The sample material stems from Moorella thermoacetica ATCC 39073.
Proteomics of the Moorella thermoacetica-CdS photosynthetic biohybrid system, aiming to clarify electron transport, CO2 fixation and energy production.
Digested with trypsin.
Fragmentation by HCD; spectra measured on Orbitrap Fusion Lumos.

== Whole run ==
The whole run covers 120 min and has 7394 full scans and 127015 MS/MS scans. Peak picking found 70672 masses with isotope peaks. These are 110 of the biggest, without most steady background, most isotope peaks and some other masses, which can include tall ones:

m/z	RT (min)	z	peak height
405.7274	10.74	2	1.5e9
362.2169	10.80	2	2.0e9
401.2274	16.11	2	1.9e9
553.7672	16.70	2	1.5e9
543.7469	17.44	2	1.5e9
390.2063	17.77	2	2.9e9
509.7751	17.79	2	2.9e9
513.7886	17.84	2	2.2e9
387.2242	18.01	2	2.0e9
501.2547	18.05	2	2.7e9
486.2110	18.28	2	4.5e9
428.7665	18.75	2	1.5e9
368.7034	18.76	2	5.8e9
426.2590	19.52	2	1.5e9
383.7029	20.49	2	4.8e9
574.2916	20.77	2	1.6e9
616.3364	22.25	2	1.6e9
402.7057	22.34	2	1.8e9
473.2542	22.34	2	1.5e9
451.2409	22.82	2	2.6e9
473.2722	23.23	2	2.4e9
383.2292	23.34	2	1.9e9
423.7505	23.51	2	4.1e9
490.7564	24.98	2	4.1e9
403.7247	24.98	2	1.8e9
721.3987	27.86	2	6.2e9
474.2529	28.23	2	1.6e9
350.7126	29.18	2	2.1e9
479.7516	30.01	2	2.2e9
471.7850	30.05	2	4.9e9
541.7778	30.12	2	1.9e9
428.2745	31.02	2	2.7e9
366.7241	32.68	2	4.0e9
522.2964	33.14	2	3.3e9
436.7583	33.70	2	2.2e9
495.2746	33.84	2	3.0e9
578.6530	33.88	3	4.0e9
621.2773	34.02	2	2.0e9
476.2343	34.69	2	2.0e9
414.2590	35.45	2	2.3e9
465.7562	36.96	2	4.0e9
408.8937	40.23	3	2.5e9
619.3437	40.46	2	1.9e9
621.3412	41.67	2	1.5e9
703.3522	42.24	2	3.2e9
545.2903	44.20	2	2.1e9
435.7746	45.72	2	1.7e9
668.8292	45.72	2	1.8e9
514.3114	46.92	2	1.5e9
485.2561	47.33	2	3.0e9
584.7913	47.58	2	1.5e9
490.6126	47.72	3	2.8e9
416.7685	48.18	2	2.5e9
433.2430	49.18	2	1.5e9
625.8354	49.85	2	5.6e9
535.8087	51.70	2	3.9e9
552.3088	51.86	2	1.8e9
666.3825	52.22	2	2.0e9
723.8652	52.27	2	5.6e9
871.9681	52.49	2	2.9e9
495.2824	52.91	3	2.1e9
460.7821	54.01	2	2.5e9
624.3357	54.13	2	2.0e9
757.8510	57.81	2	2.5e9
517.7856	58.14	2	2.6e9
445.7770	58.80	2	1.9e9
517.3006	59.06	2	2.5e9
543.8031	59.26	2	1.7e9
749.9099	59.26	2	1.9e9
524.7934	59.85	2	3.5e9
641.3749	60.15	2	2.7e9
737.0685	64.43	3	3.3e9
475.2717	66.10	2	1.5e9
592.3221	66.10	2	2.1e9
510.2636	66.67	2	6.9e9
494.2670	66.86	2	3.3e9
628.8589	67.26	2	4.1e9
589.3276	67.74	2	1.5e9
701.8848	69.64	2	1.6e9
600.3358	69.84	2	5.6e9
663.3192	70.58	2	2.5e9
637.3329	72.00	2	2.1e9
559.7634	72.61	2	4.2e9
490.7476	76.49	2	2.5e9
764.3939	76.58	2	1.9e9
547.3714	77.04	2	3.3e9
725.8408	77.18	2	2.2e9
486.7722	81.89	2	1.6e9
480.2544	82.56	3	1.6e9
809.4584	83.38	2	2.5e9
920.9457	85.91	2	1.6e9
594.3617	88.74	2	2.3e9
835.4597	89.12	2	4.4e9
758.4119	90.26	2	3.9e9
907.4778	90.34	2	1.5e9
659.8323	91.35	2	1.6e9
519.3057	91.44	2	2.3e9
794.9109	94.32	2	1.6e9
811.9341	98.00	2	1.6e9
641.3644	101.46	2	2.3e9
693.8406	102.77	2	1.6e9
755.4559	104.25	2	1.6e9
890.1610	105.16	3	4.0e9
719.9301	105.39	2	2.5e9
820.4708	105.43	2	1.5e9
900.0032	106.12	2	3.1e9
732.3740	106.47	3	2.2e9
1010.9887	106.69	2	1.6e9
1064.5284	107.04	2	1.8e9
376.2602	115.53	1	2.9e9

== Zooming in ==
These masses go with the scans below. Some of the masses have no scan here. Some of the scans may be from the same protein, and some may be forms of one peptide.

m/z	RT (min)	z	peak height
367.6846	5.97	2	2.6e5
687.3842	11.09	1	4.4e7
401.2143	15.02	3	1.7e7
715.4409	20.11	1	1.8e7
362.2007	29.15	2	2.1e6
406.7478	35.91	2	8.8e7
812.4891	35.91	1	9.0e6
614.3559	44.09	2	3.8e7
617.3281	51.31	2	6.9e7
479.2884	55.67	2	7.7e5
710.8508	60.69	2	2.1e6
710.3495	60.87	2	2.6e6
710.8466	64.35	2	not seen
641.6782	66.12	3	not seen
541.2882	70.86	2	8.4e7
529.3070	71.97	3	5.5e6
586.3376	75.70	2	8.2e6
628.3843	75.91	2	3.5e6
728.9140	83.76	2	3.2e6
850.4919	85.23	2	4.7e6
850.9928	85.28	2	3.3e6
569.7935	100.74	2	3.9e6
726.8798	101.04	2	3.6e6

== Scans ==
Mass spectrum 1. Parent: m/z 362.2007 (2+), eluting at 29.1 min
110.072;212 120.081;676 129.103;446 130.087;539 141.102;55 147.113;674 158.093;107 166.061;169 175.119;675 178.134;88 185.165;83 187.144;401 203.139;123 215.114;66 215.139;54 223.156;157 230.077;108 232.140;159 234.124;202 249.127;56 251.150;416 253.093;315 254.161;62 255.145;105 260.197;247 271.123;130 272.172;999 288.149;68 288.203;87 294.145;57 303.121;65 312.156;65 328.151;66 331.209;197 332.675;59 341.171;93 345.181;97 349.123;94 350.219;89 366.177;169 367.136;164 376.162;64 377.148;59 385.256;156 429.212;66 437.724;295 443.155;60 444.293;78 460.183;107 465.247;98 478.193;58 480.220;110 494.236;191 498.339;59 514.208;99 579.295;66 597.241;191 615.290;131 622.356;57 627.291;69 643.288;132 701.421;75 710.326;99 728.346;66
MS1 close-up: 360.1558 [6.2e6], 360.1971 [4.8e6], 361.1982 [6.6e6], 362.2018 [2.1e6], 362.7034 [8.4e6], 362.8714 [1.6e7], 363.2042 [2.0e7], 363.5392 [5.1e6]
Labelled peaks: no assignments
Call: unknown

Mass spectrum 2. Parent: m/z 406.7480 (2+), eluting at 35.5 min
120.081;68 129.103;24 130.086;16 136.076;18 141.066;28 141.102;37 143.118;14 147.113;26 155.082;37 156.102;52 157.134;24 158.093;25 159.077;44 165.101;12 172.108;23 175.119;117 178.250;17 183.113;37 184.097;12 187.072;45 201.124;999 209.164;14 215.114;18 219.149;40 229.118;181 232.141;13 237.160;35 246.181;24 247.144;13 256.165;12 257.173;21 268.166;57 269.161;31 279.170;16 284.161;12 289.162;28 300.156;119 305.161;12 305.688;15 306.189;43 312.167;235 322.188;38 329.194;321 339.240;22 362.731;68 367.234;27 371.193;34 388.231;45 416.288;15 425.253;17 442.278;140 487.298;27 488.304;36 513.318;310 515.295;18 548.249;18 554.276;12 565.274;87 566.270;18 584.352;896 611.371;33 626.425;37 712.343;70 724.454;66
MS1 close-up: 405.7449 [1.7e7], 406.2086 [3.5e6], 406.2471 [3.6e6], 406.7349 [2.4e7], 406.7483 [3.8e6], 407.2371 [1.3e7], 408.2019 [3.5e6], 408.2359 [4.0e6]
Labelled peaks: {"y1": 147.113, "y2": 246.181, "y4": 416.288, "y5++": 257.173, "y6": 626.425, "b2": 187.072, "b3": 300.156, "y1-H2O": 129.103, "y1-NH3": 130.086, "a2": 159.077}
Call: GELPGIVK 90%
Source protein: Small ribosomal subunit protein uS14 (rpsZ, Q2RFR0)
Probable co-eluting peptide: DIAAIPGR/2 at m/z 406.73, with y1 175.119, b2 229.118, y2 232.141, y3 329.194, b4 371.193, y4 442.278, y5 513.318, y6 584.352

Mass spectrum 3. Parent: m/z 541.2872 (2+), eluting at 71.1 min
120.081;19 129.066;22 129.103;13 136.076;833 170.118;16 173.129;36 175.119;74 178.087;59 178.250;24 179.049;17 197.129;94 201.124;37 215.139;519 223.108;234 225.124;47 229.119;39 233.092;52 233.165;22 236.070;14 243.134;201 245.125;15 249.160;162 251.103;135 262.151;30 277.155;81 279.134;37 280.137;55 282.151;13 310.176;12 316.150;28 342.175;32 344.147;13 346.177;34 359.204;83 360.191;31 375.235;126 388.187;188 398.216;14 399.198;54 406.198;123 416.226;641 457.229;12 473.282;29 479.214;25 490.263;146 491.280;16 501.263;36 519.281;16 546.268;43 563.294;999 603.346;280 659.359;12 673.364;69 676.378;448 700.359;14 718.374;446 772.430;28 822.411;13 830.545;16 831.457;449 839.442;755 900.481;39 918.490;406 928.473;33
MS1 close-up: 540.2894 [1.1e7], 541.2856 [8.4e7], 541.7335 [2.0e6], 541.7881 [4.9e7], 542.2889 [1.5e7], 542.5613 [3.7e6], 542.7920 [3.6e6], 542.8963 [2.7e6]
Labelled peaks: {"y1": 175.119, "y2": 262.151, "y3": 359.204, "y4": 416.226, "y5": 563.294, "y5++": 282.151, "y6": 676.378, "y7": 839.442, "b2": 243.134, "b3": 406.198, "b4": 519.281, "y2-NH3": 245.125, "y3-NH3": 342.175, "y4-H2O": 398.216, "y4-NH3": 399.198, "y5-NH3": 546.268, "y7-NH3": 822.411, "b2-H2O": 225.124, "b3-H2O": 388.187, "a2": 215.139, "internal IY-CO": 249.160, "internal IY": 277.155, "immonium F": 120.081, "immonium Y": 136.076}
Call: EIYLFGPSR 99%
Source protein: Iron-sulfur cluster carrier protein (Moth_1654, Q2RHY3)
Probable co-eluting peptide: YSLDLDLSR/2 at m/z 541.28, with b2 251.103, y3 375.235, b4 479.214, y4 490.263, y5 603.346, y6 718.374, y7 831.457, y8 918.490

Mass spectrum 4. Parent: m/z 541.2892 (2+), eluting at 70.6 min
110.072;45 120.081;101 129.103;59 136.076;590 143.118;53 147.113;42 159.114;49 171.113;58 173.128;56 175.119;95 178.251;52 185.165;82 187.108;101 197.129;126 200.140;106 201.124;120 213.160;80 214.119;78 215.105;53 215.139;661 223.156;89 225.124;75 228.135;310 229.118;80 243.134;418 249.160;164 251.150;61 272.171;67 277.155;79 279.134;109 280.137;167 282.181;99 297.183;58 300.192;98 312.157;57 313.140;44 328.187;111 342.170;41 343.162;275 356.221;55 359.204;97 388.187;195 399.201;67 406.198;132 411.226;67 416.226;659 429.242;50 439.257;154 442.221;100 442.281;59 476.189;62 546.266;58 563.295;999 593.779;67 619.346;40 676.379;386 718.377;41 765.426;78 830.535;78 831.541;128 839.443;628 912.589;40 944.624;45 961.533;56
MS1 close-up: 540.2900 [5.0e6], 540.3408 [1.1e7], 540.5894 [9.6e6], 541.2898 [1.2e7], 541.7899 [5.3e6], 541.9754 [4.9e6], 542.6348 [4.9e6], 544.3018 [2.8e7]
Same precursor as scan 3 and at about the same time. The peaks in common include that scan's b2, b3, y1, y3, y4, y5, y6 and y7.
Labelled peaks: {"y1": 175.119, "y3": 359.204, "y4": 416.226, "y5": 563.295, "y6": 676.379, "y7": 839.443, "b2": 243.134, "b3": 406.198, "y4-NH3": 399.201, "y5-NH3": 546.266, "b2-H2O": 225.124, "b3-H2O": 388.187, "a2": 215.139, "internal IY-CO": 249.160, "internal IY": 277.155, "immonium F": 120.081, "immonium Y": 136.076}
Call: EIYLFGPSR 99%
Source protein: Iron-sulfur cluster carrier protein (Moth_1654, Q2RHY3)

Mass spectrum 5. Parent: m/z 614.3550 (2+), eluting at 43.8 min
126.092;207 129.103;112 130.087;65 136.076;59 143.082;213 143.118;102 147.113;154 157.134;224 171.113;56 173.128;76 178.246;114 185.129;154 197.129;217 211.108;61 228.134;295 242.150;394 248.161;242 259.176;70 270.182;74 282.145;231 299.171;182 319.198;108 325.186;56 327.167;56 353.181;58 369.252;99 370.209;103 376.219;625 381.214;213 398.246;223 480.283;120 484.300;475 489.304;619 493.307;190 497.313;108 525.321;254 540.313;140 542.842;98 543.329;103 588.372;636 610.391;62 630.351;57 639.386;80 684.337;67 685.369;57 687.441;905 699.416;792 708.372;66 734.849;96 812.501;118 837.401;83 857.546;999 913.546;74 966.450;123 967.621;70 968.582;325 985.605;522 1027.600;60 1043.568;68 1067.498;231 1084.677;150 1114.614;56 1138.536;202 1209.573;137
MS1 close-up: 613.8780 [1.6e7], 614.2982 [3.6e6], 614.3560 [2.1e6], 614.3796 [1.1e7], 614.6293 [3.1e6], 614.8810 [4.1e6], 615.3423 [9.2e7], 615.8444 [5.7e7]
Labelled peaks: {"y1": 147.113, "y6": 630.351, "y11": 1043.568, "y12": 1114.614, "b2": 185.129, "b3": 242.150, "y1-H2O": 129.103, "y1-NH3": 130.087, "a2": 157.134}
Call: LAGATAISPGELK 45%
Source protein: Transcriptional regulator, LysR family (Moth_1825, Q2RHG4), if the peptide is right
Probable co-eluting peptide: LAGMTGTAATEEEEFRK/3 at m/z 614.30, with y5 708.372, y7 966.450, y8 1067.498, y9 1138.536, y10 1209.573

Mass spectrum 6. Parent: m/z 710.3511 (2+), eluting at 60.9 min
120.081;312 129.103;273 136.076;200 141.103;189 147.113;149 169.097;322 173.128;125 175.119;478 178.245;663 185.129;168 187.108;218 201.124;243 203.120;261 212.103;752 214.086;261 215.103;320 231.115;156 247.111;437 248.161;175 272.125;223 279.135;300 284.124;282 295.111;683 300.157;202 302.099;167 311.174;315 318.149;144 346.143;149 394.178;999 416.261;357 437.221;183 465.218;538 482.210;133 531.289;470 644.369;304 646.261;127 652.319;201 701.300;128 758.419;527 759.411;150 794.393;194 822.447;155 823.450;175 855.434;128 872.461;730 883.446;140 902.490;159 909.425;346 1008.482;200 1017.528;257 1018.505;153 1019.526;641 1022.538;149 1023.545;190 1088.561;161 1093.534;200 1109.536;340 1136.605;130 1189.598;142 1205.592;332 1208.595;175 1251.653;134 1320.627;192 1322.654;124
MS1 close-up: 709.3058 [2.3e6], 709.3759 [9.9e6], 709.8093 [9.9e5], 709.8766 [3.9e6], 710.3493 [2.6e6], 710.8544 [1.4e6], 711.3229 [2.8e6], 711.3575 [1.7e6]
Labelled peaks: {"y1": 175.119, "y3": 416.261, "y4": 531.289, "y5": 644.369, "y6": 758.419, "y7": 872.461, "y8": 1019.526, "y10": 1205.592, "y7-NH3": 855.434, "immonium F": 120.081}
Call: VNGEFNNLDQIR isolated at M+1 90%
Source protein: Acriflavin resistance protein (Moth_2369, Q2RFY8)

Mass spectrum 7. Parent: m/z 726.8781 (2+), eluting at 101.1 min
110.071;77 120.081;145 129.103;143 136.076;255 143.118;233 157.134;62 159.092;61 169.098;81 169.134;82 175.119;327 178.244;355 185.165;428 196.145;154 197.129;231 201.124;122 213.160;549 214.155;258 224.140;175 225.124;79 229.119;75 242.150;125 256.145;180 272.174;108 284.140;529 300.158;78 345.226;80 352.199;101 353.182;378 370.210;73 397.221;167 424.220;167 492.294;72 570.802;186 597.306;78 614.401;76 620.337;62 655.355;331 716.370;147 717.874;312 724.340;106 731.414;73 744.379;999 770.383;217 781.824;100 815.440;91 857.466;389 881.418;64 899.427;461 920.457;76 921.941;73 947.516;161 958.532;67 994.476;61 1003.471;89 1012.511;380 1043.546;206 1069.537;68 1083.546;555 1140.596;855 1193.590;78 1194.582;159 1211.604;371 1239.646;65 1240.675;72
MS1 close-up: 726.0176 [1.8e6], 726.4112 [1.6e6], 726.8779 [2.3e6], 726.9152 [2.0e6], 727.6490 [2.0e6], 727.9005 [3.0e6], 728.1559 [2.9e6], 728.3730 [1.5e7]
Labelled peaks: {"y1": 175.119, "y3": 345.226, "y4": 492.294, "y5": 655.355, "y6": 770.383, "y7": 899.427, "y8": 1012.511, "y9": 1083.546, "y10": 1211.604, "b2": 242.150, "b3": 370.210, "y7-H2O": 881.418, "y10-H2O": 1193.590, "y10-NH3": 1194.582, "y10-H2O++": 597.306, "b2-H2O": 224.140, "b2-NH3": 225.124, "b3-H2O": 352.199, "b3-NH3": 353.182, "b4-NH3": 424.220, "a2": 214.155, "parent-H2O++": 717.874, "immonium F": 120.081, "immonium Y": 136.076}
Call: QLQALEDYFGLR 99%
Source protein: Transcriptional regulator, LysR family (Moth_1825, Q2RHG4)
Probable co-eluting peptide: VIVPWLPNNFPR/2 at m/z 726.41, with b2 213.160, y2 272.174, y6 744.379, y7 857.466, y8 1043.546, y9 1140.596

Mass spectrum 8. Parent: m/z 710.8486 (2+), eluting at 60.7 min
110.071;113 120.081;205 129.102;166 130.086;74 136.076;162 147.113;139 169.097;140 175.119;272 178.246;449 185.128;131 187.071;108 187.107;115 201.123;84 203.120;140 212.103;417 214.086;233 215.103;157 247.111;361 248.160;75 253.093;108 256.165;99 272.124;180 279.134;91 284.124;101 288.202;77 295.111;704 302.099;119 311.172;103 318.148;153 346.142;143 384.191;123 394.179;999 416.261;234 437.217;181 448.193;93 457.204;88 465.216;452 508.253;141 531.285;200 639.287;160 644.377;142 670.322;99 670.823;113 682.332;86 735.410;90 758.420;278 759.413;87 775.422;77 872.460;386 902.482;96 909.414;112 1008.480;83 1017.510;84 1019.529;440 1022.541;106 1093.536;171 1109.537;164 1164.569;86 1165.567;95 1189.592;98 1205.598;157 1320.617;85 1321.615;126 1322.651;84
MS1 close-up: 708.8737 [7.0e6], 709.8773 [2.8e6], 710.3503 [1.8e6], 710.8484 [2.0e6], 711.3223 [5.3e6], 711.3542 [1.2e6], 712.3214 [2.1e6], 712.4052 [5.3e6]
Labelled peaks: {"y1": 175.119, "y2": 288.202, "y3": 416.261, "y4": 531.285, "y5": 644.377, "y6": 759.413, "y7++": 437.217, "y11": 1321.615, "b2": 215.103, "b3": 272.124, "a2": 187.107, "immonium F": 120.081}
Call: VN[+0.9840]GEFNDLDQIR 85%
Source protein: Swarming motility protein SwrC (swrC, A0A1J5NG67, Neomoorella thermoacetica)

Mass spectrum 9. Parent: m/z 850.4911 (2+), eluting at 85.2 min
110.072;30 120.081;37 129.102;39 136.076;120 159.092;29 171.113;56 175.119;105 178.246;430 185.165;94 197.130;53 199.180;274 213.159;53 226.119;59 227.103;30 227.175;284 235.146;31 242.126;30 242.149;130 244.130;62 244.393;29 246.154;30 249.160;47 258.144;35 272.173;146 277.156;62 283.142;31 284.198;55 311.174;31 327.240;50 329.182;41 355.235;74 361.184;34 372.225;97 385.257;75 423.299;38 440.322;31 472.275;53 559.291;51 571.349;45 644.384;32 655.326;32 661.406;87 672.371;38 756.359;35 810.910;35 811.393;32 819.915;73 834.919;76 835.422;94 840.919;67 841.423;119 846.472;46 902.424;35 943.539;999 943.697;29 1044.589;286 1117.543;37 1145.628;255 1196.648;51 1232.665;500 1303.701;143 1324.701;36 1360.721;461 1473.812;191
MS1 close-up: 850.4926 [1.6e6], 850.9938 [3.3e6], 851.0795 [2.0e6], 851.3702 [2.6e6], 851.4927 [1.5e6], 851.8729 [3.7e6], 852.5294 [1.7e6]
Labelled peaks: {"y1": 175.119, "y2": 272.173, "y3": 385.257, "y5": 661.406, "y7": 846.472, "y8": 943.539, "y8++": 472.275, "y9": 1044.589, "y10": 1145.628, "y11": 1232.665, "y12": 1303.701, "y13": 1360.721, "y14": 1473.812, "b2": 227.175, "y5-NH3": 644.384, "a2": 199.180, "internal LG": 171.113, "internal LGA": 242.149, "internal YI-CO": 249.160, "internal YI": 277.156, "internal PGQ": 283.142, "internal LLG": 284.198, "internal LGAS": 329.182, "internal LLGA": 355.235, "internal PGQYI": 559.291, "internal PGQYIL": 672.371, "immonium Y": 136.076}
Call: LLLGASTTPGQYILPR 99%
Source protein: Transcriptional regulator, LysR family (Moth_1825, Q2RHG4)

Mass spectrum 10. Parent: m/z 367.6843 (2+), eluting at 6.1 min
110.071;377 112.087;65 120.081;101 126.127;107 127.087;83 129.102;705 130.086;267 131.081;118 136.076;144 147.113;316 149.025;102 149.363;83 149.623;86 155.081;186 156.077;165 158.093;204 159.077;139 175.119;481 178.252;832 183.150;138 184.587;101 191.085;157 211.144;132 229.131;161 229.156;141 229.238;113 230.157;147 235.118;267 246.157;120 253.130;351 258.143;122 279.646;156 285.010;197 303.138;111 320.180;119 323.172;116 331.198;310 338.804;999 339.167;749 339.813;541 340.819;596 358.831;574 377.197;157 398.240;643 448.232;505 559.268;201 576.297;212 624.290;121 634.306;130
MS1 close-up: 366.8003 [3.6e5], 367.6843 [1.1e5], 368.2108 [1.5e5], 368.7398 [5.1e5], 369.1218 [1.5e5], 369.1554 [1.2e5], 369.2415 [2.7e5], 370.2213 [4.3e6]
Labelled peaks: {"y1": 175.119, "y2": 246.157, "y3": 377.197, "y4": 448.232, "y5": 576.297, "b2": 159.077, "y1-NH3": 158.093, "y2-NH3": 229.131, "y5-NH3": 559.268, "a2": 131.081, "immonium R-NH3": 112.087}
Call: ASQAMAR 90%
Source protein: Signal transduction histidine kinase regulating citrate/malate metabolism (Moth_1622, Q2RI15)

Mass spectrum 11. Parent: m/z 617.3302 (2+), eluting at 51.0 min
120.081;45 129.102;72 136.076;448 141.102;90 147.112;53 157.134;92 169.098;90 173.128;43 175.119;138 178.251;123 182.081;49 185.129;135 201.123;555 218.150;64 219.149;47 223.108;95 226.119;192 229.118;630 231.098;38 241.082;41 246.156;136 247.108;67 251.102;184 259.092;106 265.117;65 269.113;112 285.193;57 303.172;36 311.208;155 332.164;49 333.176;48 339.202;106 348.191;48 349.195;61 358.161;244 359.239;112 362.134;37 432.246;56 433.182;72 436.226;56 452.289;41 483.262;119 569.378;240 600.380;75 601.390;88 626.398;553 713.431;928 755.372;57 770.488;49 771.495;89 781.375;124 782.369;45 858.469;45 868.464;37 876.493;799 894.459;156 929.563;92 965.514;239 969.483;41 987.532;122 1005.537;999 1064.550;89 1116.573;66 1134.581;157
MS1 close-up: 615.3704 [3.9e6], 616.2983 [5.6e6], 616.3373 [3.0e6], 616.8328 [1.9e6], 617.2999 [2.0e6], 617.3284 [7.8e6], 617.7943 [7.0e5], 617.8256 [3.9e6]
Labelled peaks: {"y1": 175.119, "y2": 246.156, "y3": 359.239, "y5": 569.378, "y5++": 285.193, "y6": 626.398, "y7": 713.431, "y8": 876.493, "y9": 1005.537, "y10": 1134.581, "b2": 229.118, "b3": 358.161, "y9-H2O": 987.532, "y10-H2O": 1116.573, "a2": 201.123, "internal LA-CO": 157.134, "internal LA": 185.129, "internal YS-CO": 223.108, "internal EE-CO": 231.098, "internal EE-H2O": 241.082, "internal YS": 251.102, "internal EE": 259.092, "immonium Y": 136.076}
Call: VEEYSGPLLAR 99%
Source protein: Iron-sulfur cluster carrier protein (Moth_1654, Q2RHY3)

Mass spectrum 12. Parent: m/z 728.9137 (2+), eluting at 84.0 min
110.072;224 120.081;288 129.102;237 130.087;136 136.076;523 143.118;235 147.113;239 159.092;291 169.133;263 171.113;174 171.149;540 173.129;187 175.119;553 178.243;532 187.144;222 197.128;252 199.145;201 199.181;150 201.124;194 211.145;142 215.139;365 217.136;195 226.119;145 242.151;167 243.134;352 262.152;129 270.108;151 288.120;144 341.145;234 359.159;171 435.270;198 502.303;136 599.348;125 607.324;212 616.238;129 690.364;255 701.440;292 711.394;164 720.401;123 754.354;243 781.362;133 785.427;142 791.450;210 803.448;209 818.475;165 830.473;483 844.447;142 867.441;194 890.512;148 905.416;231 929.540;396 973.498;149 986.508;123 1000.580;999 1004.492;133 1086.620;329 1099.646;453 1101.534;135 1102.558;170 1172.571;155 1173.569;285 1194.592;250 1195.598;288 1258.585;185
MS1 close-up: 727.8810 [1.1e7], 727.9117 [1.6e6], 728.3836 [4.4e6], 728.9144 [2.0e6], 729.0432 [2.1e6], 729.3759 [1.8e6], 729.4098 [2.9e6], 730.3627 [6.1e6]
Labelled peaks: {"y1": 147.113, "y4": 502.303, "y6": 720.401, "y7": 791.450, "y8": 890.512, "y10": 1086.620, "b2": 243.134, "y1-H2O": 129.102, "y1-NH3": 130.087, "a2": 215.139, "immonium F": 120.081}
Call: LEQPVVAAFLQNK 90%
Source protein: Signal transduction histidine kinase regulating citrate/malate metabolism (Moth_1622, Q2RI15)
Probable co-eluting peptide: ESAAVAVESGLIVGR/2 at m/z 729.40, with y1 175.119, b3 288.120, b4 359.159, y8 830.473, y9 929.540, y10 1000.580, y11 1099.646

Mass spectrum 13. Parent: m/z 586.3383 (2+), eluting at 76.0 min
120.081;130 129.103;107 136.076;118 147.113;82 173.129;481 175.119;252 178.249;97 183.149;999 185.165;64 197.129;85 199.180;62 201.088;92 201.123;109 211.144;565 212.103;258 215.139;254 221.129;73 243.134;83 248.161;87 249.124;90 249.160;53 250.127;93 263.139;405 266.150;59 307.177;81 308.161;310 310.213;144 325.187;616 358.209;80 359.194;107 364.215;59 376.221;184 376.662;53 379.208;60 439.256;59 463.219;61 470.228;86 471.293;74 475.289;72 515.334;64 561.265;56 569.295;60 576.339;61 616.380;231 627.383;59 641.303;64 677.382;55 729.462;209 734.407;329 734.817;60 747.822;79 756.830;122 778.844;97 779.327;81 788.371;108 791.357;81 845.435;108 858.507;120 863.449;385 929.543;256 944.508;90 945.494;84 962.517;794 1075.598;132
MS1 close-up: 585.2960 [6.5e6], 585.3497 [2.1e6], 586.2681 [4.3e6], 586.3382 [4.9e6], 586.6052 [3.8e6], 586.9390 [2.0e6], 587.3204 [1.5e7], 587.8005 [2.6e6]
Labelled peaks: {"y1": 175.119, "y4": 515.334, "y5": 616.380, "y6": 729.462, "y7": 858.507, "y8": 929.543, "b2": 243.134, "a2": 215.139}
Call: ELAELTQLVR 90%
Source protein: Transcriptional regulator, LysR family (Moth_1825, Q2RHG4)

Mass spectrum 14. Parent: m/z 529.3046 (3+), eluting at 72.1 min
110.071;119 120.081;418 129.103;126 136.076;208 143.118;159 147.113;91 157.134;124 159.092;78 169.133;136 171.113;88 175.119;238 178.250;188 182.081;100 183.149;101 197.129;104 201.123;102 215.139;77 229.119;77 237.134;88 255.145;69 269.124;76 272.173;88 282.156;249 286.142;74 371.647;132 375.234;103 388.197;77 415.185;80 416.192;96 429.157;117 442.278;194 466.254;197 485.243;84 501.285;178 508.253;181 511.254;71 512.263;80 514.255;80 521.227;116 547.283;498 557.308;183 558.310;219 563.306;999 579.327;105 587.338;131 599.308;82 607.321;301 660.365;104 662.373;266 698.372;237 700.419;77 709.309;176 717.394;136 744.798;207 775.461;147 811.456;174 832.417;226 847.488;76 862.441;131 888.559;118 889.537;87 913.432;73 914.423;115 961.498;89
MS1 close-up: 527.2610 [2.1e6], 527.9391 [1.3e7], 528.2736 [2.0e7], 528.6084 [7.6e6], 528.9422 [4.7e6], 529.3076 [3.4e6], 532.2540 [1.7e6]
Labelled peaks: {"y1": 175.119, "y4": 466.254, "y5": 563.306, "y5++": 282.156, "y6": 662.373, "y7": 775.461, "b6": 599.308, "b7": 698.372, "b8": 811.456, "a2": 157.134, "internal GDEL": 415.185, "immonium H": 110.071}
Call: LAGDELVLIVPPGHR 90%
Source protein: Transcriptional regulator, LysR family (Moth_1825, Q2RHG4)

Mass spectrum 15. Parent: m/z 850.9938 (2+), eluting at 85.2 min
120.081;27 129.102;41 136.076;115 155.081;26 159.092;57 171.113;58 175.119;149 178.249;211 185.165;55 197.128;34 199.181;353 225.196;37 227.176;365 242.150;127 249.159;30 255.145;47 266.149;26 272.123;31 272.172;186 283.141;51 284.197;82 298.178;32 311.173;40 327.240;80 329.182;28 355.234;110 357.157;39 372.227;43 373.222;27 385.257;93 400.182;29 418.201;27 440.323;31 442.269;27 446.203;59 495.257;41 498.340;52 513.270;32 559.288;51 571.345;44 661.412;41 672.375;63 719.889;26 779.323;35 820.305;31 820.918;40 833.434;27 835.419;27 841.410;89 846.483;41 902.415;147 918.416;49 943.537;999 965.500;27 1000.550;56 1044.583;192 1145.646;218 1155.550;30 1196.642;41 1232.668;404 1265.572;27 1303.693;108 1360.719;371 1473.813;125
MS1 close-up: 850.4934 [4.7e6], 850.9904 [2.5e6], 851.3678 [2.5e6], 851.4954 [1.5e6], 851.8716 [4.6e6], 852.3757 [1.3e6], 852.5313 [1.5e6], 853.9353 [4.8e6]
Labelled peaks: {"y1": 175.119, "y2": 272.172, "y3": 385.257, "y4": 498.340, "y5": 661.412, "y7": 846.483, "y8": 943.537, "y9": 1044.583, "y10": 1145.646, "y11": 1232.668, "y12": 1303.693, "y13": 1360.719, "y14": 1473.813, "b2": 227.176, "y2-NH3": 255.145, "a2": 199.181, "internal PG": 155.081, "internal LG": 171.113, "internal LGA": 242.150, "internal PGQ": 283.141, "internal LLG": 284.197, "internal LGAS": 329.182, "internal LLGA": 355.234, "internal PGQY": 446.203, "internal PGQYI": 559.288, "internal PGQYIL": 672.375, "immonium Y": 136.076}
Call: LLLGASTTPGQYILPR isolated at M+1 99%
Source protein: Transcriptional regulator, LysR family (Moth_1825, Q2RHG4)

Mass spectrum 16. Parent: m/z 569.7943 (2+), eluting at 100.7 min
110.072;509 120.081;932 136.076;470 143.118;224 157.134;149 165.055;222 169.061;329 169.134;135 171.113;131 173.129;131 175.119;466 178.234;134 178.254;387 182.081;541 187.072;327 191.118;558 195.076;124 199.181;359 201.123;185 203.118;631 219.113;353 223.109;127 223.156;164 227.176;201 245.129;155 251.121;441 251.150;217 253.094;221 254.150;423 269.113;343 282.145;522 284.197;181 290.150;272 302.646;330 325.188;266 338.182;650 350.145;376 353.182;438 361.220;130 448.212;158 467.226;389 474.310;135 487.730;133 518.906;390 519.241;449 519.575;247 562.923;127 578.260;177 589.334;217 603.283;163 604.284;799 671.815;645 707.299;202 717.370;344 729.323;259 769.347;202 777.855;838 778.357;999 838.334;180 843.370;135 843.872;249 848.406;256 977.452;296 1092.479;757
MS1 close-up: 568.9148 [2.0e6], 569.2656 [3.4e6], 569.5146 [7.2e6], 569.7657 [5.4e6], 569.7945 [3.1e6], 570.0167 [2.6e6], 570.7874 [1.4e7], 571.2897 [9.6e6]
Labelled peaks: {"y1": 182.081, "y2": 269.113, "b2": 227.176, "b3": 284.197, "a2": 199.181, "immonium Y": 136.076}
Call: ILGLVENMSY 55%
Source protein: Iron-sulfur cluster carrier protein (Moth_1654, Q2RHY3), if the peptide is right

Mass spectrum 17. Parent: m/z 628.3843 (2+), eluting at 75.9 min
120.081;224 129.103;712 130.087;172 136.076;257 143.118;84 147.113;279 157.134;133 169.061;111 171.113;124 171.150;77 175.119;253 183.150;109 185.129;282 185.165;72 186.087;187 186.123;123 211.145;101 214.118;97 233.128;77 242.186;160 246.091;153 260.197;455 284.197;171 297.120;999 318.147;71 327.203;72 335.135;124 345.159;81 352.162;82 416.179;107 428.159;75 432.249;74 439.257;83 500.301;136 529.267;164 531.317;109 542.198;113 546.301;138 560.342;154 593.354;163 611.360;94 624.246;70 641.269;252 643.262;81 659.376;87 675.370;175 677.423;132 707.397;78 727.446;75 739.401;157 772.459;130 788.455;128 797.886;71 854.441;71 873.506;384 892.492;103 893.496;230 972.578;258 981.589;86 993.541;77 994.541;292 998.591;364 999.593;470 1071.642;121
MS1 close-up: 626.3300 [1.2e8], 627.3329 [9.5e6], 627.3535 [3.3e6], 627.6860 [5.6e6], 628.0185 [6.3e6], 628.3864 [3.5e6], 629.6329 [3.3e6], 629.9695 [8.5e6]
Labelled peaks: {"y1": 147.113, "y2": 260.197, "y5": 531.317, "y6": 659.376, "y7": 772.459, "y8": 873.506, "y9": 972.578, "y10": 1071.642, "b2": 185.129, "b3": 284.197, "y1-H2O": 129.103, "y1-NH3": 130.087, "y2-H2O": 242.186, "a2": 157.134}
Call: LAVVTLQGVDLK 99%
Source protein: Transcriptional regulator, LysR family (Moth_1825, Q2RHG4)

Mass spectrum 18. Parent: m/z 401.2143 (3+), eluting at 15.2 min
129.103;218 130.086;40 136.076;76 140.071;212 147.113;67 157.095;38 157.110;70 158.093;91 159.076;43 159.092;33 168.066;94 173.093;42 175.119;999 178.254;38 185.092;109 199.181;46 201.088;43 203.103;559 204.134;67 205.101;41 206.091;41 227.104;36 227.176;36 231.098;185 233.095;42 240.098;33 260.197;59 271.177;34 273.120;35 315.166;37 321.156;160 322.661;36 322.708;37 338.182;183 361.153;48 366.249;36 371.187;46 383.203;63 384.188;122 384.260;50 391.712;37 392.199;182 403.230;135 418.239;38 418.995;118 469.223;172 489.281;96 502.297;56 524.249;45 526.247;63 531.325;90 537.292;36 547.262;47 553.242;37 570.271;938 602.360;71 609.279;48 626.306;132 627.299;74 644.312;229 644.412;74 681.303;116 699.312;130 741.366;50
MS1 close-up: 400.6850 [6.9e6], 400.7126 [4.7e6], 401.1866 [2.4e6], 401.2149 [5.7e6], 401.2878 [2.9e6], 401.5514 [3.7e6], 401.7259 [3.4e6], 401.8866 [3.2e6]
Labelled peaks: no assignments
Call: none found

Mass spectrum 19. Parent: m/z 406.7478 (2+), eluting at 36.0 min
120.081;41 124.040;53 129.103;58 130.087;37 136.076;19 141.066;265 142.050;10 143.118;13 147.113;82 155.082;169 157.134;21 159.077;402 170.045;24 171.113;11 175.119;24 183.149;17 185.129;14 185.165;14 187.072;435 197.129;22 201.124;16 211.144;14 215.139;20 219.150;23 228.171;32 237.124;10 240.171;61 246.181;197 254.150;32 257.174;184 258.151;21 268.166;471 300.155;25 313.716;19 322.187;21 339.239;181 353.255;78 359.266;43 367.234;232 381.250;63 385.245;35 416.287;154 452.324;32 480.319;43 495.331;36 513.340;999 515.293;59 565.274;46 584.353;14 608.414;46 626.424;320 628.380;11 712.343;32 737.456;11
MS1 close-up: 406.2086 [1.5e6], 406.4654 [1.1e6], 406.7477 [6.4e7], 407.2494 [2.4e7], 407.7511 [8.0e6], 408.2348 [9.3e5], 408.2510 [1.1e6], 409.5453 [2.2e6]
Same precursor as scan 2 and at about the same time. The peaks in common include scan 2's b2, b3, y1, y2, y4, y5++ and y6.
Labelled peaks: {"y1": 147.113, "y2": 246.181, "y3": 359.266, "y4": 416.287, "y5": 513.340, "y5++": 257.174, "y6": 626.424, "y6++": 313.716, "b2": 187.072, "b3": 300.155, "y1-H2O": 129.103, "y1-NH3": 130.087, "y2-H2O": 228.171, "y7-H2O": 737.456, "a2": 159.077, "internal GI-CO": 143.118, "internal PG": 155.082, "internal GI": 171.113, "internal LP-CO": 183.149, "internal LP": 211.144, "internal LPG": 268.166, "internal PGIV": 367.234, "internal LPGI": 381.250}
Call: GELPGIVK 99%
Source protein: Small ribosomal subunit protein uS14 (rpsZ, Q2RFR0)

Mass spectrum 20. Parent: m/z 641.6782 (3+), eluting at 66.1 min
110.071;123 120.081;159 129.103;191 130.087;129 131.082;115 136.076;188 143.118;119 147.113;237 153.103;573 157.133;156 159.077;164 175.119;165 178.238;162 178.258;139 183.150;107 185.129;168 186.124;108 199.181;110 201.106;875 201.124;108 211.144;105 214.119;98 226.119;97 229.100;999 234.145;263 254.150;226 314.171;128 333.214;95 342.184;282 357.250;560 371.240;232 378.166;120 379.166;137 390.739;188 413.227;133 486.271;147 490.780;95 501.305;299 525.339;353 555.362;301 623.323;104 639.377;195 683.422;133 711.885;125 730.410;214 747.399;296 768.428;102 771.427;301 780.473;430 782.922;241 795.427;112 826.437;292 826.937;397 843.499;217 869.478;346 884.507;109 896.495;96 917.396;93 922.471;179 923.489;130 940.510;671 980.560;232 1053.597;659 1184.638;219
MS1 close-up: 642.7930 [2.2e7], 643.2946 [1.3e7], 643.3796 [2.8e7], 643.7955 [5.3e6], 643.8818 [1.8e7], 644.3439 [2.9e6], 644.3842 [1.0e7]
Labelled peaks: {"y1": 147.113, "y2": 234.145, "y3": 333.214, "y5": 501.305, "y7": 730.410, "y8": 843.499, "y9": 980.560, "y9++": 490.780, "y13++": 711.885, "y14++": 747.399, "y15++": 782.922, "y16++": 826.437, "b2": 159.077, "y1-H2O": 129.103, "y1-NH3": 130.087, "b3-H2O": 254.150, "a2": 131.082, "internal AAA": 214.119, "immonium H": 110.071, "y16++ iso1": 826.937}
Call: GTLSAAAEELHLTQPAVSK 99%
Source protein: Transcriptional regulator, LysR family (Moth_1825, Q2RHG4)

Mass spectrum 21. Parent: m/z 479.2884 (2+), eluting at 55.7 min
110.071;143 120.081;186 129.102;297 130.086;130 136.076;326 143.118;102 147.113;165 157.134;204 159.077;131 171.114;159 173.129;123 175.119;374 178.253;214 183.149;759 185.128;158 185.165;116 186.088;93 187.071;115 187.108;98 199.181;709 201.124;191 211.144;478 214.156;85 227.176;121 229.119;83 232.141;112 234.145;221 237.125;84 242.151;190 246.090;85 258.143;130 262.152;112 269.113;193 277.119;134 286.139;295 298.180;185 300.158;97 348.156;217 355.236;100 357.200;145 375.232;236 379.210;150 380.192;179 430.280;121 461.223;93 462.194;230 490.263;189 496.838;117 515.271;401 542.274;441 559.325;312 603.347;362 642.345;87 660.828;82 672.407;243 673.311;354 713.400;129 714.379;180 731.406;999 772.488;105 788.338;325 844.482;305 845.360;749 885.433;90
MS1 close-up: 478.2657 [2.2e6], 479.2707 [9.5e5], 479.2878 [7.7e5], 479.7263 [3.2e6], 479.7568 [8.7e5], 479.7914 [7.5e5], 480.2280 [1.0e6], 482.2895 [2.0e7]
Labelled peaks: {"y1": 175.119, "y2": 262.152, "y3": 375.232, "y4": 490.263, "y5": 603.347, "y6": 731.406, "y7": 844.482, "b2": 227.176, "b3": 355.236, "y4-NH3++": 237.125, "y6-H2O": 713.400, "y6-NH3": 714.379, "y6-H2O++": 357.200, "a2": 199.181}
Call: LIQLDISR 99%
Source protein: Signal transduction histidine kinase regulating citrate/malate metabolism (Moth_1622, Q2RI15)
Probable co-eluting peptide: LGDMYGFR/2 at m/z 479.73, with b2 171.114, b3 286.139, y3 379.210, y4 542.274, y5 673.311, y6 788.338, y7 845.360

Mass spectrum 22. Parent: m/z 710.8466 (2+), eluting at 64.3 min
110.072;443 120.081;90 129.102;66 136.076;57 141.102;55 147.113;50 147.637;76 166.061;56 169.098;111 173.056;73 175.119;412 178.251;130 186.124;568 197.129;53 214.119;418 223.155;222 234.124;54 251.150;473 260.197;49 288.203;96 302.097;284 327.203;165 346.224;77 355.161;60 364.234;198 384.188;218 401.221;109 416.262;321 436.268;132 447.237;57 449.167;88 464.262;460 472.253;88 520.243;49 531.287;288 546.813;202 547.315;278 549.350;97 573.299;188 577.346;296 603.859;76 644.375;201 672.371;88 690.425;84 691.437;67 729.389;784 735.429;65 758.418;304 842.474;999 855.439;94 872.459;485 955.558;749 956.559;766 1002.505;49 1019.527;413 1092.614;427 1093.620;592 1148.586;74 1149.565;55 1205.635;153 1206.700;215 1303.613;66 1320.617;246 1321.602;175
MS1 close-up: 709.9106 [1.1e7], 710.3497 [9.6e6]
Labelled peaks: {"y1": 175.119, "y2": 288.203, "y3": 416.262, "y4": 531.287, "y5": 644.375, "y11": 1320.617, "b2": 214.119, "y7-H2O": 855.439, "y8-H2O": 1002.505, "a2": 186.124, "immonium F": 120.081}
Call: VNGEFNDLDQIR isolated at M+1 98%
Source protein: Swarming motility protein SwrC (swrC, A0A1J5NG67, Neomoorella thermoacetica)

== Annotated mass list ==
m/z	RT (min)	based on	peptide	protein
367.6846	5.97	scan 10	ASQAMAR	Signal transduction histidine kinase regulating citrate/malate metabolism (Q2RI15)
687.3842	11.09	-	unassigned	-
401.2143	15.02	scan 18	unassigned	-
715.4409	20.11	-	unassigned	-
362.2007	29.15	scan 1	unassigned	-
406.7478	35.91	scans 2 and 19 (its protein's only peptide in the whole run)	GELPGIVK	rpsZ (rests on one peptide)
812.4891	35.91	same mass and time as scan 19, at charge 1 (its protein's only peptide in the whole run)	GELPGIVK	rpsZ (rests on one peptide)
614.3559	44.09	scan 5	LAGATAISPGELK (only a guess)	Transcriptional regulator, LysR family (Q2RHG4), if the peptide is right
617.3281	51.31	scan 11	VEEYSGPLLAR	Iron-sulfur cluster carrier protein (Q2RHY3)
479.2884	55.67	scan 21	LIQLDISR	Signal transduction histidine kinase regulating citrate/malate metabolism (Q2RI15)
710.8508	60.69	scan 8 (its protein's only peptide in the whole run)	VN[+0.9840]GEFNDLDQIR	swrC (rests on one peptide)
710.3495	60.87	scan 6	VNGEFNNLDQIR isolated at M+1	Acriflavin resistance protein (Q2RFY8)
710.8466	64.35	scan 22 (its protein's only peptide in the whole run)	VNGEFNDLDQIR isolated at M+1	swrC (rests on one peptide)
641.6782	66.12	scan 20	GTLSAAAEELHLTQPAVSK	Transcriptional regulator, LysR family (Q2RHG4)
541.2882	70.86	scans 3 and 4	EIYLFGPSR	Iron-sulfur cluster carrier protein (Q2RHY3)
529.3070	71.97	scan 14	LAGDELVLIVPPGHR	Transcriptional regulator, LysR family (Q2RHG4)
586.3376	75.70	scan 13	ELAELTQLVR	Transcriptional regulator, LysR family (Q2RHG4)
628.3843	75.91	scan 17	LAVVTLQGVDLK	Transcriptional regulator, LysR family (Q2RHG4)
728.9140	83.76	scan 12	LEQPVVAAFLQNK	Signal transduction histidine kinase regulating citrate/malate metabolism (Q2RI15)
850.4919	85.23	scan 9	LLLGASTTPGQYILPR	Transcriptional regulator, LysR family (Q2RHG4)
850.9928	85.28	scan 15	LLLGASTTPGQYILPR isolated at M+1	Transcriptional regulator, LysR family (Q2RHG4)
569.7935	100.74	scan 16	ILGLVENMSY (uncertain)	Iron-sulfur cluster carrier protein (Q2RHY3), if the peptide is right
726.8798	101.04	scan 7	QLQALEDYFGLR	Transcriptional regulator, LysR family (Q2RHG4)

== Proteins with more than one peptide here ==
- Scans 3, 4 and 11: 2 peptides of Iron-sulfur cluster carrier protein (Moth_1654, Q2RHY3). These scans cover residues 218-226 and 257-267 of its 279 residues. Scan 16 may belong here too.
- Scans 7, 9, 13, 14, 15, 17 and 20: 6 peptides of Transcriptional regulator, LysR family (Moth_1825, Q2RHG4). These scans cover residues 16-46, 81-90, 93-108, 161-175 and 258-269 of its 302 residues. Scan 5 may belong here too.
- Scans 10, 12 and 21: 3 peptides of Signal transduction histidine kinase regulating citrate/malate metabolism (Moth_1622, Q2RI15). These scans cover residues 134-153 and 199-206 of its 275 residues.